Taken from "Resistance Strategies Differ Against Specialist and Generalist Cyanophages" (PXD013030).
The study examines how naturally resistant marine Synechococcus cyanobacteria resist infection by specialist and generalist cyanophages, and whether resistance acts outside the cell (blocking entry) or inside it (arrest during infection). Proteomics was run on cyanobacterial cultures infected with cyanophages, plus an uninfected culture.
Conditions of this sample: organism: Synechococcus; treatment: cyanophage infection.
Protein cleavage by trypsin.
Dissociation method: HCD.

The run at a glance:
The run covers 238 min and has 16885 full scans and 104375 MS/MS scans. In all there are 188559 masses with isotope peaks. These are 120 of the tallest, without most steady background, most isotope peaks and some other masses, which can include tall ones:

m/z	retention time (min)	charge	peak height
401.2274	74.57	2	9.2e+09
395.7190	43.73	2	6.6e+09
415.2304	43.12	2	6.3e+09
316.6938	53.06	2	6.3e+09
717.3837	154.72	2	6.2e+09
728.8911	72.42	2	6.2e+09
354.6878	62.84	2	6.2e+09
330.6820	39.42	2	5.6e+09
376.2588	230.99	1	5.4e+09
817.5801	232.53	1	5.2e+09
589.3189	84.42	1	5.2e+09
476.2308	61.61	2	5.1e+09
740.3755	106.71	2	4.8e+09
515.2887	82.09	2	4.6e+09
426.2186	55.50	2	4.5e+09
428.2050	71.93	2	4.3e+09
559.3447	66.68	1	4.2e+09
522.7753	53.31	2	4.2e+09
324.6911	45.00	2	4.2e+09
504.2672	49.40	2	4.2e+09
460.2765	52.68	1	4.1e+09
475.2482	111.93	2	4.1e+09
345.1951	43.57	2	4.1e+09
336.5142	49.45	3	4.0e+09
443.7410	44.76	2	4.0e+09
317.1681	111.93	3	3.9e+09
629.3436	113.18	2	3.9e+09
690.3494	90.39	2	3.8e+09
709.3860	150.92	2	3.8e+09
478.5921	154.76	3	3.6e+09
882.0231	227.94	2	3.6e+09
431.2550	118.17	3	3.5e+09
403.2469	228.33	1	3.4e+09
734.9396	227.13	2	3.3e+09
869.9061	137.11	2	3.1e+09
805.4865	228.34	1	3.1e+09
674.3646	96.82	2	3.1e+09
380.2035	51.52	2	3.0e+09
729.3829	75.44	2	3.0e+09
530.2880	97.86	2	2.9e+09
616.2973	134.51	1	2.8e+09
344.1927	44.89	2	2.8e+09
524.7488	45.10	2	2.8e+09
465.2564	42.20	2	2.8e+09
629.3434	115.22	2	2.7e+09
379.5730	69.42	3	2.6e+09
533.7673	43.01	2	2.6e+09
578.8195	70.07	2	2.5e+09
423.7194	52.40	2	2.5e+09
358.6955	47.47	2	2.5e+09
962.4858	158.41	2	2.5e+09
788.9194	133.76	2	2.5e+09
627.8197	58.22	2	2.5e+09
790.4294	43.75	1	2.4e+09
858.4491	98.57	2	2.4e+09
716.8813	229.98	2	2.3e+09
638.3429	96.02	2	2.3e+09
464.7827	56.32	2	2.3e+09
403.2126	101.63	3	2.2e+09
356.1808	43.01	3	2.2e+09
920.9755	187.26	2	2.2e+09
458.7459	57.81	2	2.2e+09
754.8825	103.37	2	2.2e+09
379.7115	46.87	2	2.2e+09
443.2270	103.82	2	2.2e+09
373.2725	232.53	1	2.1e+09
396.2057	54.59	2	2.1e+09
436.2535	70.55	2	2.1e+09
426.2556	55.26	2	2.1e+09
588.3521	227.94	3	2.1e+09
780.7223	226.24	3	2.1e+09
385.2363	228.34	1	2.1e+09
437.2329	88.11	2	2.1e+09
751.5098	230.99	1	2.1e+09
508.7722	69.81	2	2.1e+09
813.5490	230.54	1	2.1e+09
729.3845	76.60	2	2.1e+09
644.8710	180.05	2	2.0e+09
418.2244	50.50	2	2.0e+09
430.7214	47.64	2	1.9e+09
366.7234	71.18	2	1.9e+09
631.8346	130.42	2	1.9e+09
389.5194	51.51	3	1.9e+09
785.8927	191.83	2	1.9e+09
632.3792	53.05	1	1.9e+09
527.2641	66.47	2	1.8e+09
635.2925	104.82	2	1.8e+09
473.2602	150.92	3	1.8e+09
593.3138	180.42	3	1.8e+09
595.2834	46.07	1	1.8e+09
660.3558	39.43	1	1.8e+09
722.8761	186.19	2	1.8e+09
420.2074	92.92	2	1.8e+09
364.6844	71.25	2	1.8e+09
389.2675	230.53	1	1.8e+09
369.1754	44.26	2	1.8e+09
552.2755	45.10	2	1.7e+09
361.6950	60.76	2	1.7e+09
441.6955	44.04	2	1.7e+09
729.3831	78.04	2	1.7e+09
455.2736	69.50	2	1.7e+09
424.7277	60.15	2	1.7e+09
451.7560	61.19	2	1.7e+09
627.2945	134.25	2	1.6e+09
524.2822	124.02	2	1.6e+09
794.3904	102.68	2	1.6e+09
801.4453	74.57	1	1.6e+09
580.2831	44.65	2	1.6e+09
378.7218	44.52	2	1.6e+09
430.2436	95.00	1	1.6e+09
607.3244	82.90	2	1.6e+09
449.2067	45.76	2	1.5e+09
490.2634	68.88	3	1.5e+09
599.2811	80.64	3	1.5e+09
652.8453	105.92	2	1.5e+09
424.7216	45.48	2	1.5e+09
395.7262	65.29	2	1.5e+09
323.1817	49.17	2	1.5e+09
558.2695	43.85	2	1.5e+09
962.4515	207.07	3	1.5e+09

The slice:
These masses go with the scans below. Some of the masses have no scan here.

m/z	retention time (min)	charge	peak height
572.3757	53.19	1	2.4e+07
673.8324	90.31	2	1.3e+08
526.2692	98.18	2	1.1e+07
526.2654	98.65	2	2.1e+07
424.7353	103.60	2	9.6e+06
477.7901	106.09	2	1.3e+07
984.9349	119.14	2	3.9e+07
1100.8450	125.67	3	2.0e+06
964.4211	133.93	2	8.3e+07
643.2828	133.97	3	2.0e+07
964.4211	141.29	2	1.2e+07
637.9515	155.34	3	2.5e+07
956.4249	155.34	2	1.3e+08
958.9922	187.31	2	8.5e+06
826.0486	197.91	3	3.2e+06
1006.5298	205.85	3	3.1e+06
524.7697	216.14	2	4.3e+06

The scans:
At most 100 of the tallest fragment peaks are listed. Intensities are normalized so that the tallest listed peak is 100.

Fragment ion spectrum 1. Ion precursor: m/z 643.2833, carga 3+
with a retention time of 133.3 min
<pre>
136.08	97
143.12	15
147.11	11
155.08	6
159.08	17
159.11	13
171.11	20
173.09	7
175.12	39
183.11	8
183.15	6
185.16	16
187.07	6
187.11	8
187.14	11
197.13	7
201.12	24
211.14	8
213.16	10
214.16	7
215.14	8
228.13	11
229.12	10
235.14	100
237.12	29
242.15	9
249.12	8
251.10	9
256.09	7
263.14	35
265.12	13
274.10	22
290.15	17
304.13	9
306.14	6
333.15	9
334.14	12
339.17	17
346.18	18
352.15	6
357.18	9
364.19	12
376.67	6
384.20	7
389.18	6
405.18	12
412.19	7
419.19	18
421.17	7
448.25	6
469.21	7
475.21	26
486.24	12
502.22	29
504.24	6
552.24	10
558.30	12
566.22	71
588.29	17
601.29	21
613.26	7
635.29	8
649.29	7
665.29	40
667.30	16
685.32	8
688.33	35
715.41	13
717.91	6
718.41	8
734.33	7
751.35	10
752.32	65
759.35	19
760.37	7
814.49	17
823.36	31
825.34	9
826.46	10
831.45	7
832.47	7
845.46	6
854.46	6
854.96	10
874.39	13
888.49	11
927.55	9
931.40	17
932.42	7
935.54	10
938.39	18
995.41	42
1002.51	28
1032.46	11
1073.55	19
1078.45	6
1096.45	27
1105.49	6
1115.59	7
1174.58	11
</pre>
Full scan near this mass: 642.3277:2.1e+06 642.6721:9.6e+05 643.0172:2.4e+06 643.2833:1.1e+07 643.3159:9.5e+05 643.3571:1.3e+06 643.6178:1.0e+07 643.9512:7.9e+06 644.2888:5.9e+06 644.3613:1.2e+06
Leading candidate: YVTYSAFTGDASVM[+15.9949]EDR - 0.99
Fragment matches: 175.12: y1 +R; 290.15: y2 +D; 419.19: y3 +E; 566.22: y4 +M[+15.9949]; 665.29: y5 +V; 333.15: y5++; 752.32: y6 +S; 376.67: y6++; 823.36: y7 +A; 412.19: y7++; 938.39: y8 +D; 995.41: y9 +G; 1096.45: y10 +T; 263.14: b2 +YV; 364.19: b3 +T; 685.32: b6 +YSA; 1105.49: b10; 502.22: y4-CH4SO; 601.29: y5-CH4SO; 688.33: y6-CH4SO; 874.39: y8-CH4SO; 1032.46: y10-CH4SO; 1078.45: y10-H2O; 613.26: y11-H2O++; 346.18: b3-H2O; 667.30: b6-H2O; 235.14: a2; 159.08: internal SA; 159.11: internal SV-CO; 183.11: internal VT-H2O; 187.07: internal DA; 187.11: internal SV; 201.12: internal VT; 237.12: internal TY-CO; 249.12: internal FT; 251.10: internal YS; 256.09: internal TGD-H2O; 265.12: internal TY; 274.10: internal TGD; 306.14: internal SAF; 334.14: internal TYS-H2O; 352.15: internal TYS; 421.17: internal FTGD; 469.21: internal YSAF; 136.08: immonium Y

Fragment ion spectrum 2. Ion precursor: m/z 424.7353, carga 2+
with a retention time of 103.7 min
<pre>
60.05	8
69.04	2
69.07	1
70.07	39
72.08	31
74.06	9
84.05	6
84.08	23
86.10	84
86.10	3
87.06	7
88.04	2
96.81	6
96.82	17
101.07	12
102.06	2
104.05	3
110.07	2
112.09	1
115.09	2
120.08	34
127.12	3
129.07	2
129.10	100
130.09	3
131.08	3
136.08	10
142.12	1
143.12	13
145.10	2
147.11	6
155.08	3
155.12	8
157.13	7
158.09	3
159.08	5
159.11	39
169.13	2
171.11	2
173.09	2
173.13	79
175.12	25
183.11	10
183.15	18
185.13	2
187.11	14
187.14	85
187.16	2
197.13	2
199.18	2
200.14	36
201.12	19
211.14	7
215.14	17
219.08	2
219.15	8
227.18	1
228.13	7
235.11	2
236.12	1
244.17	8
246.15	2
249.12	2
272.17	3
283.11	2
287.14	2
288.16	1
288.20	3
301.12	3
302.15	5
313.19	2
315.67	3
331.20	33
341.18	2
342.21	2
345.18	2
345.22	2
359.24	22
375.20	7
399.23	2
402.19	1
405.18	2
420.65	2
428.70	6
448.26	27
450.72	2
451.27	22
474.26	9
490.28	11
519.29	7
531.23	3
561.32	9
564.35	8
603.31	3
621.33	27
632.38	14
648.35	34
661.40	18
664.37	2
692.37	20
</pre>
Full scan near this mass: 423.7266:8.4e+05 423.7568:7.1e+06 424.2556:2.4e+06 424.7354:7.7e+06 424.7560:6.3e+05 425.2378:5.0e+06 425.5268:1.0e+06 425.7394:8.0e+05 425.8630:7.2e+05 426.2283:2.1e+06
Leading candidate: [+57.0215]-VAFDLAR - 0.75 / anything else - 0.25
Fragment matches: 175.12: y1 +R; 246.15: y2 +A; 359.24: y3 +L; 474.26: y4 +D; 621.33: y5 +F; 692.37: y6 +A; 228.13: b2 +[+57.0215]-VA; 375.20: b3 +F; 603.31: b5 +DL; 158.09: y1-NH3; 342.21: y3-NH3; 129.10: a1; 200.14: a2; 72.08: immonium V; 86.10: immonium L/I; 88.04: immonium D; 112.09: immonium R-NH3; 120.08: immonium F

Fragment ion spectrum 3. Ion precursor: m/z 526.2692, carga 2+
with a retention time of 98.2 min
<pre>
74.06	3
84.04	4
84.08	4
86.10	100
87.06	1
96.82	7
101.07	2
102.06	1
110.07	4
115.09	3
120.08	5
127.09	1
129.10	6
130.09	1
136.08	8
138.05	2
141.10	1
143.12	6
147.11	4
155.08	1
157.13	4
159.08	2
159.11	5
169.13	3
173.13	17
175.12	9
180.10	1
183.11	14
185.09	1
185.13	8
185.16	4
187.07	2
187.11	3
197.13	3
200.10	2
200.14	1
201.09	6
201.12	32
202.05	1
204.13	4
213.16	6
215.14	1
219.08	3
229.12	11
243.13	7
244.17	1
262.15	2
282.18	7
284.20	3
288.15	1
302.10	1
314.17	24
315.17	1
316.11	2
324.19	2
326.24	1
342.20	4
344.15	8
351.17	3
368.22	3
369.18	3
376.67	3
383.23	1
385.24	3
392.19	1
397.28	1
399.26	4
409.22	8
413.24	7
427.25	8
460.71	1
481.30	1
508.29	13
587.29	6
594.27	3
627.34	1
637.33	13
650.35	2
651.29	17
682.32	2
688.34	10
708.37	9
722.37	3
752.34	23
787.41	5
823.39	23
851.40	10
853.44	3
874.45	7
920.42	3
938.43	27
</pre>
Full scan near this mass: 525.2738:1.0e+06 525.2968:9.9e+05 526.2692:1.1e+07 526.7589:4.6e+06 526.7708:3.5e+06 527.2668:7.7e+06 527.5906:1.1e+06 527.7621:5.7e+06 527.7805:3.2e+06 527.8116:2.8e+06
Leading candidate: ISVTGGWM[+15.9949]GK - 0.90
Fragment matches: 147.11: y1 +K; 204.13: y2 +G; 351.17: y3 +M[+15.9949]; 594.27: y5 +GW; 651.29: y6 +G; 752.34: y7 +T; 376.67: y7++; 851.40: y8 +V; 201.12: b2 +IS; 129.10: y1-H2O; 130.09: y1-NH3; 187.11: y2-NH3; 587.29: y6-CH4SO; 688.34: y7-CH4SO; 787.41: y8-CH4SO; 874.45: y9-CH4SO; 183.11: b2-H2O; 282.18: b3-H2O; 383.23: b4-H2O; 173.13: a2; 159.08: internal TG; 288.15: internal SVT; 74.06: immonium T; 84.08: immonium K-NH3; 86.10: immonium L/I

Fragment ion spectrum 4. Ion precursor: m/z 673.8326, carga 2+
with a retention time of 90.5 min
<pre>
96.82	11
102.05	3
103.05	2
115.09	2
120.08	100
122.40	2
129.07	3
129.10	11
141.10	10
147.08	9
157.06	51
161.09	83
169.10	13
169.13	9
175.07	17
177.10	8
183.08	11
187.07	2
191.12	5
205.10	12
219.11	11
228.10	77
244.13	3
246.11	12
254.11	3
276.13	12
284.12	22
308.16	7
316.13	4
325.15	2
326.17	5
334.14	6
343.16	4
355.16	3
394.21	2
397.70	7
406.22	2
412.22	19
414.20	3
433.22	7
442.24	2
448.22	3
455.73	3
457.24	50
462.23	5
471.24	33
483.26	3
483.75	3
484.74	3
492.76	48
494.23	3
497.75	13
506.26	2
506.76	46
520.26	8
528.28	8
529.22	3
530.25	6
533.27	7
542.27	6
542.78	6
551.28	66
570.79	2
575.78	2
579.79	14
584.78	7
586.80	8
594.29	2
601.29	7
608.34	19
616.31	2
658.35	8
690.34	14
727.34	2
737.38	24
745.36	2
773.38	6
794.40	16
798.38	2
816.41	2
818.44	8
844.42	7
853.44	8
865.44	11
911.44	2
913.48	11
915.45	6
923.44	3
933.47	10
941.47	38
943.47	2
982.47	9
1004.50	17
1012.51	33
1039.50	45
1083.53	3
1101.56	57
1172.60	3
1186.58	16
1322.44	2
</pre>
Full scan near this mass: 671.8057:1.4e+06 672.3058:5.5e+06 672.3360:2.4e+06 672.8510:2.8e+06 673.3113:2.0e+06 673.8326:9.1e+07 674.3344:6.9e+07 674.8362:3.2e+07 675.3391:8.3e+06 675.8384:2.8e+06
Leading candidate: SSAPADKPVEGFAA - 0.99
Fragment matches: 161.09: y2 +AA; 308.16: y3 +F; 494.23: y5 +EG; 690.34: y7 +PV; 818.44: y8 +K; 933.47: y9 +D; 1004.50: y10 +A; 1101.56: y11 +P; 551.28: y11++; 1172.60: y12 +A; 586.80: y12++; 175.07: b2 +SS; 246.11: b3 +A; 343.16: b4 +P; 414.20: b5 +A; 529.22: b6 +D; 853.44: b9 +KPV; 982.47: b10 +E; 1039.50: b11 +G; 520.26: b11++; 1186.58: b12 +F; 915.45: y9-H2O; 1083.53: y11-H2O; 542.27: y11-H2O++; 157.06: b2-H2O; 228.10: b3-H2O; 325.15: b4-H2O; 584.78: b12-H2O++; 147.08: a2; 141.10: internal AP-CO; 169.10: internal AP; 177.10: internal GF-CO; 187.07: internal AD; 191.12: internal FA-CO; 205.10: internal GF; 219.11: internal FA; 244.13: internal DK; 276.13: internal GFA; 284.12: internal PAD; 316.13: internal EGF-H2O; 326.17: internal PVE; 334.14: internal EGF; 355.16: internal APAD; 412.22: internal PADK; 601.29: internal PVEGFA; 608.34: internal PADKPV; 102.05: immonium E; 120.08: immonium F; 542.78: y11-H2O++ isotope

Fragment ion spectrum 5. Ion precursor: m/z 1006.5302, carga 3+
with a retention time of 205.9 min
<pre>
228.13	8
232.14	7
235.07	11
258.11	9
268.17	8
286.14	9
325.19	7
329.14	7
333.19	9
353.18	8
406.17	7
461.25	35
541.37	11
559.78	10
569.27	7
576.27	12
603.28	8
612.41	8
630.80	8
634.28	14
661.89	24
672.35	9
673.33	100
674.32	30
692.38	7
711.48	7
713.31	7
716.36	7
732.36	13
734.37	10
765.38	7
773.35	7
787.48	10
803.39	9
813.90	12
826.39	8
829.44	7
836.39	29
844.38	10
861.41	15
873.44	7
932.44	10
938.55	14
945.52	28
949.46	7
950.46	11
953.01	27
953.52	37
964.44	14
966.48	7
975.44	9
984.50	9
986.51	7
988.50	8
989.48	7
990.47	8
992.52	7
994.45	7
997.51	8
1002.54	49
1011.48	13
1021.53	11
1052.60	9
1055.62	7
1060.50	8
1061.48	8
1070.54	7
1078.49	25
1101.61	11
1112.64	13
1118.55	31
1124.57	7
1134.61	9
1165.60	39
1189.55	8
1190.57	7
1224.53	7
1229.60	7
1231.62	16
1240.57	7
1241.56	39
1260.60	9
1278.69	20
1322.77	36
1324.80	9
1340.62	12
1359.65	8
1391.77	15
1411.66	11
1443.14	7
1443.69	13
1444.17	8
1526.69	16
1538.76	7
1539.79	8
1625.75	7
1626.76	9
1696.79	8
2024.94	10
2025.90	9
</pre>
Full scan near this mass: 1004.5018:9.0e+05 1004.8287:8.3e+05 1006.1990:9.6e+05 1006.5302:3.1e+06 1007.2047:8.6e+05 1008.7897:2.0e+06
Leading candidate: no confident match

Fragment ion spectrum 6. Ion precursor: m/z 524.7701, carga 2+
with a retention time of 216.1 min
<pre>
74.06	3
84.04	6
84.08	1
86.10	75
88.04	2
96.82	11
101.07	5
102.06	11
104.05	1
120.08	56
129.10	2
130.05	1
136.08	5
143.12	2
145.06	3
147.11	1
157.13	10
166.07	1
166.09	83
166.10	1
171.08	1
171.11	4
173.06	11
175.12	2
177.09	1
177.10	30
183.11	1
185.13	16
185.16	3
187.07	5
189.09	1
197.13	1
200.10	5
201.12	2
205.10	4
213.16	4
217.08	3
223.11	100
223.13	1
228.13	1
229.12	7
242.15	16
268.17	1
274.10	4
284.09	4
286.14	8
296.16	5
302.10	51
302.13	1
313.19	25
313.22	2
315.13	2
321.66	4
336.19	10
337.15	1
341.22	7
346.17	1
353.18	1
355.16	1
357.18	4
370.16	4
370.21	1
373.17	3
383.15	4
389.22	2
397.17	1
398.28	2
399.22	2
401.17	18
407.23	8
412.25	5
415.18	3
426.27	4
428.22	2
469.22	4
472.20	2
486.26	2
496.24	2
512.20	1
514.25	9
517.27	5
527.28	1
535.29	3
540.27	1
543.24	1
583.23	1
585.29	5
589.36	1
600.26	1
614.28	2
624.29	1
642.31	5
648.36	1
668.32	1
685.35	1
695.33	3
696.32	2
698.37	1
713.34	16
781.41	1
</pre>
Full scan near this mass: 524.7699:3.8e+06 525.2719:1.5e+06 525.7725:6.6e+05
Leading candidate: DGEVLQALGF - 0.99
Fragment matches: 166.09: y1 +F; 223.11: y2 +G; 336.19: y3 +L; 407.23: y4 +A; 535.29: y5 +Q; 648.36: y6 +L; 173.06: b2 +DG; 302.10: b3 +E; 401.17: b4 +V; 514.25: b5 +L; 642.31: b6 +Q; 713.34: b7 +A; 205.10: y2-H2O; 389.22: y4-H2O; 284.09: b3-H2O; 383.15: b4-H2O; 496.24: b5-H2O; 624.29: b6-H2O; 695.33: b7-H2O; 696.32: b7-NH3; 88.04: a1; 145.06: a2; 274.10: a3; 373.17: a4; 486.26: a5; 143.12: internal LG-CO; 157.13: internal AL-CO; 171.11: internal LG; 185.13: internal AL; 185.16: internal VL-CO; 187.07: internal GE; 200.10: internal QA; 201.12: internal EV-CO; 213.16: internal VL; 229.12: internal EV; 242.15: internal LQ; 286.14: internal GEV; 313.19: internal LQA; 341.22: internal VLQ; 370.21: internal QALG; 399.22: internal GEVL; 412.25: internal VLQA; 426.27: internal LQAL; 84.04: immonium E-H2O; 86.10: immonium L/I; 101.07: immonium Q; 102.06: immonium E; 120.08: immonium F

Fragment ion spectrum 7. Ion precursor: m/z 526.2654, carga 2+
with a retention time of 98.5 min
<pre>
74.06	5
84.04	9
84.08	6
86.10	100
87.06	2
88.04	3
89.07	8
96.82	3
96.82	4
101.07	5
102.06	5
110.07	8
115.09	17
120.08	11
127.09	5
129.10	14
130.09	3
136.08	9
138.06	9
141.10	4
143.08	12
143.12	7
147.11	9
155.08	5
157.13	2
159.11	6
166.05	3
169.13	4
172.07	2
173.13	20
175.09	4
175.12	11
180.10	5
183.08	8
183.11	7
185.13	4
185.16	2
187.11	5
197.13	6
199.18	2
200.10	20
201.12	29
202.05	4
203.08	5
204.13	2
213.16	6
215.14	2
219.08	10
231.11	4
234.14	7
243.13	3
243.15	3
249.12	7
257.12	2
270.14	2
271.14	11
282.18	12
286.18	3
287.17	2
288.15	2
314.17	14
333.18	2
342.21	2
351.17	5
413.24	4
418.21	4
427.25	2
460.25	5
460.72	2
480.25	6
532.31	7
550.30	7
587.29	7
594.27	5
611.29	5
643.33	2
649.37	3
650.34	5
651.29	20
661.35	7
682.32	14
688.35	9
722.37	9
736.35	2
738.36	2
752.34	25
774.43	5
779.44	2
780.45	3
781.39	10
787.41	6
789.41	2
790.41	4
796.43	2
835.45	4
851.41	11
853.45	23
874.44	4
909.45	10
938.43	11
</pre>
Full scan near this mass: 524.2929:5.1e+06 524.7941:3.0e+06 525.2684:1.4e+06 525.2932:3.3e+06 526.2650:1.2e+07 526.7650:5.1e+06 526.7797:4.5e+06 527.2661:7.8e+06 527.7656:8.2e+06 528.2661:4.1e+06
Same precursor as scan 3 and at about the same time. The peaks in common include scan 3's b2, y1, y2, y3, y5, y6, y7 and y8.
Leading candidate: ISVTGGWM[+15.9949]GK - 0.75 / anything else - 0.25
Fragment matches: 147.11: y1 +K; 204.13: y2 +G; 351.17: y3 +M[+15.9949]; 594.27: y5 +GW; 651.29: y6 +G; 752.34: y7 +T; 851.41: y8 +V; 938.43: y9 +S; 201.12: b2 +IS; 129.10: y1-H2O; 130.09: y1-NH3; 187.11: y2-NH3; 587.29: y6-CH4SO; 787.41: y8-CH4SO; 874.44: y9-CH4SO; 460.72: y9-H2O++; 183.11: b2-H2O; 282.18: b3-H2O; 173.13: a2; 270.14: internal SVT-H2O; 288.15: internal SVT; 74.06: immonium T; 84.08: immonium K-NH3; 86.10: immonium L/I

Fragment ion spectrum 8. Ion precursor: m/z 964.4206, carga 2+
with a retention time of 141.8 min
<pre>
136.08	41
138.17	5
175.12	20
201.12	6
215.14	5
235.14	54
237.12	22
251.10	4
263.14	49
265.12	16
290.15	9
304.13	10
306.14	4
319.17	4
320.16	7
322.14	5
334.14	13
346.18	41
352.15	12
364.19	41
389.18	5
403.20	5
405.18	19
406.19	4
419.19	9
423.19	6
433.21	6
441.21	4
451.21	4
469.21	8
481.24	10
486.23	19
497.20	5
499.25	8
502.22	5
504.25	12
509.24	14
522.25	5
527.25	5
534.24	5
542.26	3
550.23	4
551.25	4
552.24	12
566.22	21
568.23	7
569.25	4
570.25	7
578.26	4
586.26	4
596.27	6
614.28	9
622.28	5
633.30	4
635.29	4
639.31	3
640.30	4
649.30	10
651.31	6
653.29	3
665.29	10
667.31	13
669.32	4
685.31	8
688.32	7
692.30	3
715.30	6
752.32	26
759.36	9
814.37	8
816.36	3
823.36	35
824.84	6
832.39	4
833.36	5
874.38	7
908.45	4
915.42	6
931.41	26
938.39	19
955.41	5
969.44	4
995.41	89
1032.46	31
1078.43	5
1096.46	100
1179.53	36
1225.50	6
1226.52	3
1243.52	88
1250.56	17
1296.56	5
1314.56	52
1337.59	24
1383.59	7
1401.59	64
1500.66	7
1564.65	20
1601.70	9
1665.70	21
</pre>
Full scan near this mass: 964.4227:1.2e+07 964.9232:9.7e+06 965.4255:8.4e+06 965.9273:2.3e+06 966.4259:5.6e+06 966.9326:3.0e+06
The same neutral mass as scan 1, in a different charge state, but 8 min later. Shared peaks include scan 1's y3, y4, y5, y6, y7, y8, y9 and y10.
Leading candidate: YVTYSAFTGDASVM[+15.9949]EDR - 0.99
Fragment matches: 175.12: y1 +R; 290.15: y2 +D; 419.19: y3 +E; 566.22: y4 +M[+15.9949]; 665.29: y5 +V; 752.32: y6 +S; 823.36: y7 +A; 938.39: y8 +D; 995.41: y9 +G; 1096.46: y10 +T; 1243.52: y11 +F; 1314.56: y12 +A; 1401.59: y13 +S; 1564.65: y14 +Y; 1665.70: y15 +T; 833.36: y15++; 263.14: b2 +YV; 364.19: b3 +T; 527.25: b4 +Y; 614.28: b5 +S; 685.31: b6 +A; 832.39: b7 +F; 502.22: y4-CH4SO; 688.32: y6-CH4SO; 759.36: y7-CH4SO; 931.41: y9-CH4SO; 1032.46: y10-CH4SO; 1179.53: y11-CH4SO; 1225.50: y11-H2O; 1250.56: y12-CH4SO; 1296.56: y12-H2O; 1337.59: y13-CH4SO; 1383.59: y13-H2O; 692.30: y13-H2O++; 1500.66: y14-CH4SO; 1601.70: y15-CH4SO; 824.84: y15-NH3++; 874.38: y16-NH3++; 346.18: b3-H2O; 509.24: b4-H2O; 596.27: b5-H2O; 667.31: b6-H2O; 814.37: b7-H2O; 915.42: b8-H2O; 235.14: a2; 499.25: a4; 955.41: parent-H2O++; 201.12: internal VT; 237.12: internal TY-CO; 251.10: internal YS; 265.12: internal TY; 304.13: internal YSA-H2O; 306.14: internal SAF; 320.16: internal AFT; 322.14: internal YSA; 334.14: internal TYS-H2O; 352.15: internal TYS; 423.19: internal TYSA; 469.21: internal YSAF; 136.08: immonium Y

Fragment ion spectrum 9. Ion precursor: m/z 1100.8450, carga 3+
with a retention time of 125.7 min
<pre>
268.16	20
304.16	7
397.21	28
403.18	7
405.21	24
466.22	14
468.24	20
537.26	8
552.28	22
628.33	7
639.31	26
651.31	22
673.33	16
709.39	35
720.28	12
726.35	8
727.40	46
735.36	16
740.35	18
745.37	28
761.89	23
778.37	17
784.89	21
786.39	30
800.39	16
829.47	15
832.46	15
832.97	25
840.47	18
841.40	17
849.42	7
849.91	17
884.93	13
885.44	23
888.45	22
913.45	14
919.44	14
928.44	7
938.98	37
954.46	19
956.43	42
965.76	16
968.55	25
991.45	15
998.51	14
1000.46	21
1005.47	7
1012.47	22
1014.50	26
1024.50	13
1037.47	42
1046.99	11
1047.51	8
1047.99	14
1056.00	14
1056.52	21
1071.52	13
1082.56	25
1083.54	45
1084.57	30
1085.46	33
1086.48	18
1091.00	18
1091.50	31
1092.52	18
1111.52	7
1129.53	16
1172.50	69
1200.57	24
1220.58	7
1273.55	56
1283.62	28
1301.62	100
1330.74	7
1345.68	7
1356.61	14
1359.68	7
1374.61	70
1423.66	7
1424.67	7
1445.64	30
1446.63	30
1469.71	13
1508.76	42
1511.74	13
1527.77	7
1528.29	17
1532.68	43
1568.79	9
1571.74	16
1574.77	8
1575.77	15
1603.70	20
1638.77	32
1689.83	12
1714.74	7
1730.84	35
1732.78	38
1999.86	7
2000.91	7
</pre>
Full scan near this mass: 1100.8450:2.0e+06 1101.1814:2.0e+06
Leading candidate: ATTEVKDPATDATPAVEASATTSEDTTSFTER - 0.99
Fragment matches: 304.16: y2 +ER; 405.21: y3 +T; 552.28: y4 +F; 639.31: y5 +S; 740.35: y6 +T; 841.40: y7 +T; 956.43: y8 +D; 1085.46: y9 +E; 1172.50: y10 +S; 1273.55: y11 +T; 1374.61: y12 +T; 1445.64: y13 +A; 1532.68: y14 +S; 1603.70: y15 +A; 1000.46: y19++; 1086.48: y21++ +AT; 403.18: b4; 745.37: b7 +VKD; 913.45: b9 +PA; 1014.50: b10 +T; 1129.53: b11 +D; 1200.57: b12 +A; 1301.62: b13 +T; 651.31: b13++; 1469.71: b15 +PA; 735.36: b15++; 1568.79: b16 +V; 784.89: b16++; 849.42: b17++ +E; 884.93: b18++ +A; 928.44: b19++ +S; 1356.61: y12-H2O; 1714.74: y16-H2O; 991.45: y19-H2O++; 1111.52: b11-H2O; 1283.62: b13-H2O; 726.35: b15-H2O++; 919.44: b19-H2O++; 1005.47: b21-H2O++; 1056.00: b22-H2O++; 1056.52: b22-NH3++; 268.16: internal PAV; 397.21: internal PAVE; 1446.63: y13 isotope

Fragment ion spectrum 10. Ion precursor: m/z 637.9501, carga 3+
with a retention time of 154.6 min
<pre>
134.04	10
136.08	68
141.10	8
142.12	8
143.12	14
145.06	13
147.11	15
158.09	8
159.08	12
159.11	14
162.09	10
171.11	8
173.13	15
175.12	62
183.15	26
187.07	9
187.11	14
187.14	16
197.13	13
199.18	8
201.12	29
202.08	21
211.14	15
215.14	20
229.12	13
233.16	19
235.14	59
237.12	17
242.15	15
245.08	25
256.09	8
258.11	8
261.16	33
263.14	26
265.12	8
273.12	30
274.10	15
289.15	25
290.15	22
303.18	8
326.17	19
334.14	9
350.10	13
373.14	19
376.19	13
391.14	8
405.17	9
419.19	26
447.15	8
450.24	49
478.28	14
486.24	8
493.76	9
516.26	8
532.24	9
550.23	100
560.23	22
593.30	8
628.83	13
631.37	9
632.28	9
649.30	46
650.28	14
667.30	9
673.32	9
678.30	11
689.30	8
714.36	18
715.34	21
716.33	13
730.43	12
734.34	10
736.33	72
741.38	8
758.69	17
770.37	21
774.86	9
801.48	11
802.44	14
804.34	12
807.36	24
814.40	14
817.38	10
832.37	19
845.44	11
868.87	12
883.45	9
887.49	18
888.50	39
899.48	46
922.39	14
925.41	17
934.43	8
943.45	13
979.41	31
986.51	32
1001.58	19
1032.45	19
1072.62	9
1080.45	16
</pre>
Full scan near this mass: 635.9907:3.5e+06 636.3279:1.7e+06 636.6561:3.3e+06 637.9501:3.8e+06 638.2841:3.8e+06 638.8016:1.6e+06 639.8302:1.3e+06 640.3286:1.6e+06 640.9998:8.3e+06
Relative to scan 8, the neutral mass is about 16.00 Da lighter. Shared peaks include scan 8's b2, y1, y2 and y3. Moved by the same mass: scan 8's y4 to 550.23, y5 to 649.30, y6 to 736.33, y7 to 807.36, y8 to 922.39.
Leading candidate: YVTYSAFTGDASVMEDR - 0.99
Fragment matches: 175.12: y1 +R; 290.15: y2 +D; 419.19: y3 +E; 550.23: y4 +M; 649.30: y5 +V; 736.33: y6 +S; 807.36: y7 +A; 922.39: y8 +D; 979.41: y9 +G; 1080.45: y10 +T; 263.14: b2 +YV; 158.09: y1-NH3; 273.12: y2-NH3; 667.30: b6-H2O; 235.14: a2; 632.28: parent-NH3+++; 136.08: immonium Y

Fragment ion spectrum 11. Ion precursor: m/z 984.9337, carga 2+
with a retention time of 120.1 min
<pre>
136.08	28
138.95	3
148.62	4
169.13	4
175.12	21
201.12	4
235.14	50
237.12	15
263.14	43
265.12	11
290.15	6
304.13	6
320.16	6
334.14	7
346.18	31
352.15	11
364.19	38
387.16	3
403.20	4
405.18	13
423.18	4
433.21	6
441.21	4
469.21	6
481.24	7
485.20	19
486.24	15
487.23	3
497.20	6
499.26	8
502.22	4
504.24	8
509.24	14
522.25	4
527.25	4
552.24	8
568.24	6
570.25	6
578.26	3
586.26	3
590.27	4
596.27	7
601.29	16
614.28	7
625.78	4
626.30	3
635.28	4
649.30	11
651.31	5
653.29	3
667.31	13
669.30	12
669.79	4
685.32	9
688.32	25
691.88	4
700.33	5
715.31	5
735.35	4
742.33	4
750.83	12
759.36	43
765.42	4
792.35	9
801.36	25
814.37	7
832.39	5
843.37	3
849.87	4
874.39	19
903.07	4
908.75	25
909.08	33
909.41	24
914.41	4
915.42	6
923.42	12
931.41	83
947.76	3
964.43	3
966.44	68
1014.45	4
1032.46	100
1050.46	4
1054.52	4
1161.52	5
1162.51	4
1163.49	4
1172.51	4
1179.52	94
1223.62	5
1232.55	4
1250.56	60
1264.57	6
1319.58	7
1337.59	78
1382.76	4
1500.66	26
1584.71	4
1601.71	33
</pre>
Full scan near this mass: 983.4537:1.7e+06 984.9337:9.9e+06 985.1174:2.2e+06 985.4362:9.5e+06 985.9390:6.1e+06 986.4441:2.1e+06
Relative to scan 10, the neutral mass is about 57.02 Da heavier. Recurring here: that scan's b2, y1, y2 and y5.
Leading candidate: YVTYSAFTGD[+57.0215]ASVMEDR - 0.70 / anything else - 0.30
Fragment matches: 175.12: y1 +R; 290.15: y2 +D; 649.30: y5 +VME; 263.14: b2 +YV; 364.19: b3 +T; 527.25: b4 +Y; 614.28: b5 +S; 685.32: b6 +A; 832.39: b7 +F; 1162.51: b10 +TGD[+57.0215]; 346.18: b3-H2O; 509.24: b4-H2O; 596.27: b5-H2O; 667.31: b6-H2O; 814.37: b7-H2O; 915.42: b8-H2O; 235.14: a2; 499.26: a4; 320.16: internal AFT; 334.14: internal TYS-H2O; 352.15: internal TYS; 423.18: internal TYSA; 469.21: internal YSAF; 136.08: immonium Y

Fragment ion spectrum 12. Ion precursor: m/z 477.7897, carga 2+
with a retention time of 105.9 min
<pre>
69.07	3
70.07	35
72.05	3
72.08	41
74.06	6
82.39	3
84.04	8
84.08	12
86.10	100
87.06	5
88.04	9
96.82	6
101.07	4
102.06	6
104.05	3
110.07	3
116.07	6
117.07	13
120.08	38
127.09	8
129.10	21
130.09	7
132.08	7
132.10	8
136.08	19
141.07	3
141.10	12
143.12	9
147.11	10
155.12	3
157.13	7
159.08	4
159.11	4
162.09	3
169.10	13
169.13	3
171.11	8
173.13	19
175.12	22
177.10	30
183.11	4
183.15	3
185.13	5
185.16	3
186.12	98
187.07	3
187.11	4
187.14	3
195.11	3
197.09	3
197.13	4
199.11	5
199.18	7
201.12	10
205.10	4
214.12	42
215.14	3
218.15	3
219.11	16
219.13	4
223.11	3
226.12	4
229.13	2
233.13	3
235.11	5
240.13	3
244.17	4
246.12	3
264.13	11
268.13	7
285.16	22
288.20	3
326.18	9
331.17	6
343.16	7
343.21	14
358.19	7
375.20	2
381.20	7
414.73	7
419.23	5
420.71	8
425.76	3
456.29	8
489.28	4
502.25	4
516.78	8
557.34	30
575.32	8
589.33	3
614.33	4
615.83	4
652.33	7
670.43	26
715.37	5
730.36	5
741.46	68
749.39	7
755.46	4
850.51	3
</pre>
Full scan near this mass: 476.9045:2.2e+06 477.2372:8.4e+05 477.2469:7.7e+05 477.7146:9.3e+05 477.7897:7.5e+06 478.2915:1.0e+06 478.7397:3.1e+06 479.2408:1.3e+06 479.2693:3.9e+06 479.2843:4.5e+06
Leading candidate: NVALTIPAR - 0.99
Fragment matches: 175.12: y1 +R; 343.21: y3 +PA; 456.29: y4 +I; 557.34: y5 +T; 670.43: y6 +L; 741.46: y7 +A; 214.12: b2 +NV; 285.16: b3 +A; 326.18: y3-NH3; 197.09: b2-NH3; 268.13: b3-NH3; 87.06: a1; 186.12: a2; 141.10: internal PA-CO; 143.12: internal VA-CO; 157.13: internal AL-CO; 169.10: internal PA; 171.11: internal VA; 185.13: internal AL; 187.14: internal LT-CO; 197.13: internal LT-H2O; 215.14: internal LT; 70.07: immonium P; 72.08: immonium V; 74.06: immonium T; 86.10: immonium L/I

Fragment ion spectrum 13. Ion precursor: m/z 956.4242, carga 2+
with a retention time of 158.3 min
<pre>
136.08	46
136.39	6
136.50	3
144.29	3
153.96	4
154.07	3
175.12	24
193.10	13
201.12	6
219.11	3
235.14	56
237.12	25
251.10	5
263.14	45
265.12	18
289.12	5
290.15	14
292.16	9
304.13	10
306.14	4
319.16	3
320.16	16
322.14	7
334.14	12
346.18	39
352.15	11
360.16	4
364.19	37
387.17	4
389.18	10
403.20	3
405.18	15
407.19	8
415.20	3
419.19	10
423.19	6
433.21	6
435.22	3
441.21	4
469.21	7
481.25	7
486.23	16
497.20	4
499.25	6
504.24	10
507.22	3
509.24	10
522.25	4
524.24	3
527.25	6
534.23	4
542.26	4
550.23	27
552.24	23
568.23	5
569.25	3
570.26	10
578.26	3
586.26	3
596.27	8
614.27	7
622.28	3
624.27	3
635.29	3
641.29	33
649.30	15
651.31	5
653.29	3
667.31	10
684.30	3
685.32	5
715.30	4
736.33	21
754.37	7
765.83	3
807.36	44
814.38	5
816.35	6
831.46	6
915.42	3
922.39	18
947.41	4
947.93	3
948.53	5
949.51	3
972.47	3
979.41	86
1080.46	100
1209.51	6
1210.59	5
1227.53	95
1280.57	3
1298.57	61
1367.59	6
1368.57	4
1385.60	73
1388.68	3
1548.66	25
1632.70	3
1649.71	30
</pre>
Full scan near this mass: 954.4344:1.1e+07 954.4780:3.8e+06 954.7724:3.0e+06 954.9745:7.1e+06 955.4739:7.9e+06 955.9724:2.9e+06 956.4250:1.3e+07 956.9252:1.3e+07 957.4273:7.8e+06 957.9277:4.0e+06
The same neutral mass as scan 10, in a different charge state, but 4 min later. Shared peaks include scan 10's y3, y4, y5, y6, y7, y8, y9 and y10.
Leading candidate: YVTYSAFTGDASVMEDR - 0.99
Fragment matches: 175.12: y1 +R; 290.15: y2 +D; 419.19: y3 +E; 550.23: y4 +M; 649.30: y5 +V; 736.33: y6 +S; 807.36: y7 +A; 922.39: y8 +D; 979.41: y9 +G; 1080.46: y10 +T; 1227.53: y11 +F; 1298.57: y12 +A; 1385.60: y13 +S; 1548.66: y14 +Y; 1649.71: y15 +T; 263.14: b2 +YV; 364.19: b3 +T; 527.25: b4 +Y; 685.32: b6 +SA; 1209.51: y11-H2O; 1367.59: y13-H2O; 1368.57: y13-NH3; 684.30: y13-H2O++; 765.83: y14-H2O++; 816.35: y15-H2O++; 346.18: b3-H2O; 509.24: b4-H2O; 596.27: b5-H2O; 667.31: b6-H2O; 814.38: b7-H2O; 915.42: b8-H2O; 235.14: a2; 499.25: a4; 947.41: parent-H2O++; 201.12: internal VT; 219.11: internal AF; 237.12: internal TY-CO; 251.10: internal YS; 265.12: internal TY; 304.13: internal YSA-H2O; 306.14: internal SAF; 320.16: internal AFT; 322.14: internal YSA; 334.14: internal TYS-H2O; 352.15: internal TYS; 360.16: internal VME; 389.18: internal ASVM; 407.19: internal SAFT; 423.19: internal TYSA; 469.21: internal YSAF; 136.08: immonium Y

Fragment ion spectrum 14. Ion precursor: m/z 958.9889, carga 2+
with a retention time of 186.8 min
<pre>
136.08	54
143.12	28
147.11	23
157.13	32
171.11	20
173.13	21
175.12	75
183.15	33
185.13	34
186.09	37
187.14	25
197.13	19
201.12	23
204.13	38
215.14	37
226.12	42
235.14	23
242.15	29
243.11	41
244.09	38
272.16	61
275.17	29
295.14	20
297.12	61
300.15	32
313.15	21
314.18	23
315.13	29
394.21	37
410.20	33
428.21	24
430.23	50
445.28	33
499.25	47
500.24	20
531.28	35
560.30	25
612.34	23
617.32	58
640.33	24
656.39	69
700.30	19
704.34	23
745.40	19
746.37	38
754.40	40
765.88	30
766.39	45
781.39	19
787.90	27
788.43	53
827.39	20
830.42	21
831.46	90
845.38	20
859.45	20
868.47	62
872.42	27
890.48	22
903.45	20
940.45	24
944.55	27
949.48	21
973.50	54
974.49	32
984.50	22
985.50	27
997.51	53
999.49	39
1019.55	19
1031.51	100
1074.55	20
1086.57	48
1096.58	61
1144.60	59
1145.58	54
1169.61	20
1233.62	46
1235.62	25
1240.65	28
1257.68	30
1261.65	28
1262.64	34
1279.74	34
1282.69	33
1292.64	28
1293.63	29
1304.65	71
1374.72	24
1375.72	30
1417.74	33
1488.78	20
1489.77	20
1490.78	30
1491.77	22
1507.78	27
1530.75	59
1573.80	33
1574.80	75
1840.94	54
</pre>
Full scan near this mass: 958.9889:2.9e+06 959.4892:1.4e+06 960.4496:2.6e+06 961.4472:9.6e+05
Leading candidate: [-17.0265]-QGQLPQSVVEPDPVWVR - 0.90
Fragment matches: 175.12: y1 +R; 656.39: y5; 868.47: y7 +PD; 997.51: y8 +E; 1096.58: y9 +V; 1282.69: y11 +SV; 1507.78: y13 +PQ; 754.40: y13++; 297.12: b3 +[-17.0265]-QGQ; 410.20: b4 +L; 1489.77: y13-H2O; 745.40: y13-H2O++; 704.34: b7-H2O; 903.45: b9-NH3; 1031.51: b10-H2O; 295.14: internal PQS-H2O; 313.15: internal PQS; 640.33: internal PQSVVE; 1490.78: y13-H2O isotope

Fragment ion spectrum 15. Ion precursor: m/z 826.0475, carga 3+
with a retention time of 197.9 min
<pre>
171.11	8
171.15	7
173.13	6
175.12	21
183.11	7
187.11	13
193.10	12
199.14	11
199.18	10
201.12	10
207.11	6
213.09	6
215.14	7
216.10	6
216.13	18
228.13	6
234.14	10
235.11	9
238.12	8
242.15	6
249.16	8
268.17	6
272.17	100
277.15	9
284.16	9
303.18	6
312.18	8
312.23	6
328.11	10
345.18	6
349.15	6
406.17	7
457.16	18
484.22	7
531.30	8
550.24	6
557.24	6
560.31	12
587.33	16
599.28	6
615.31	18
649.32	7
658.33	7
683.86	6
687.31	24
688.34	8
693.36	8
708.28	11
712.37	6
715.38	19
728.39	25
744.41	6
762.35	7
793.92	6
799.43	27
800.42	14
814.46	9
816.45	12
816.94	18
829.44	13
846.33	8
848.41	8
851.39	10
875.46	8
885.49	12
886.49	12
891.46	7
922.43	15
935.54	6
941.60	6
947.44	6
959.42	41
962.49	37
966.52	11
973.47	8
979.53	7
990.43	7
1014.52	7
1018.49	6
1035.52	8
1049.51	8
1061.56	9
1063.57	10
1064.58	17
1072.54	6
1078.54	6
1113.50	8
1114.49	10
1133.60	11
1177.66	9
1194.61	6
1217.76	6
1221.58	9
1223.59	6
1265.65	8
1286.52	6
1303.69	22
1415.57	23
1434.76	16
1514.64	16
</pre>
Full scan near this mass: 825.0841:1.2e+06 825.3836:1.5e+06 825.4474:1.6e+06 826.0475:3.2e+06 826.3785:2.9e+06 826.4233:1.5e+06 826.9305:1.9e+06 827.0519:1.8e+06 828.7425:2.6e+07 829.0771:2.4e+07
Leading candidate: DGEPFHYIPDDEVYALDLDPR - 0.99
Fragment matches: 175.12: y1 +R; 272.17: y2 +P; 615.31: y5 +DLD; 728.39: y6 +L; 799.43: y7 +A; 962.49: y8 +Y; 1061.56: y9 +V; 846.33: b7; 959.42: b8 +I; 1286.52: b11 +PDD; 1415.57: b12 +E; 708.28: b12++; 1514.64: b13 +V; 328.11: internal PDD; 457.16: internal PDDE; 658.33: internal PFHYI

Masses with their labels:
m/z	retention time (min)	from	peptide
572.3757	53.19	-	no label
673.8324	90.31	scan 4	SSAPADKPVEGFAA
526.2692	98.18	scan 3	ISVTGGWM[+15.9949]GK
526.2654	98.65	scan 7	ISVTGGWM[+15.9949]GK (uncertain)
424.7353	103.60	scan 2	[+57.0215]-VAFDLAR (uncertain)
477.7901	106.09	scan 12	NVALTIPAR
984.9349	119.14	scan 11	YVTYSAFTGD[+57.0215]ASVMEDR (uncertain)
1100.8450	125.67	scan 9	ATTEVKDPATDATPAVEASATTSEDTTSFTER
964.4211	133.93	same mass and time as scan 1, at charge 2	YVTYSAFTGDASVM[+15.9949]EDR
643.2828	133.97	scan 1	YVTYSAFTGDASVM[+15.9949]EDR
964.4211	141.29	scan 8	YVTYSAFTGDASVM[+15.9949]EDR
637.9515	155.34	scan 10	YVTYSAFTGDASVMEDR
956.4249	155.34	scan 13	YVTYSAFTGDASVMEDR
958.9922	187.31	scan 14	[-17.0265]-QGQLPQSVVEPDPVWVR
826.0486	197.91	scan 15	DGEPFHYIPDDEVYALDLDPR
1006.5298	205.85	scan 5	no label
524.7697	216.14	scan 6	DGEVLQALGF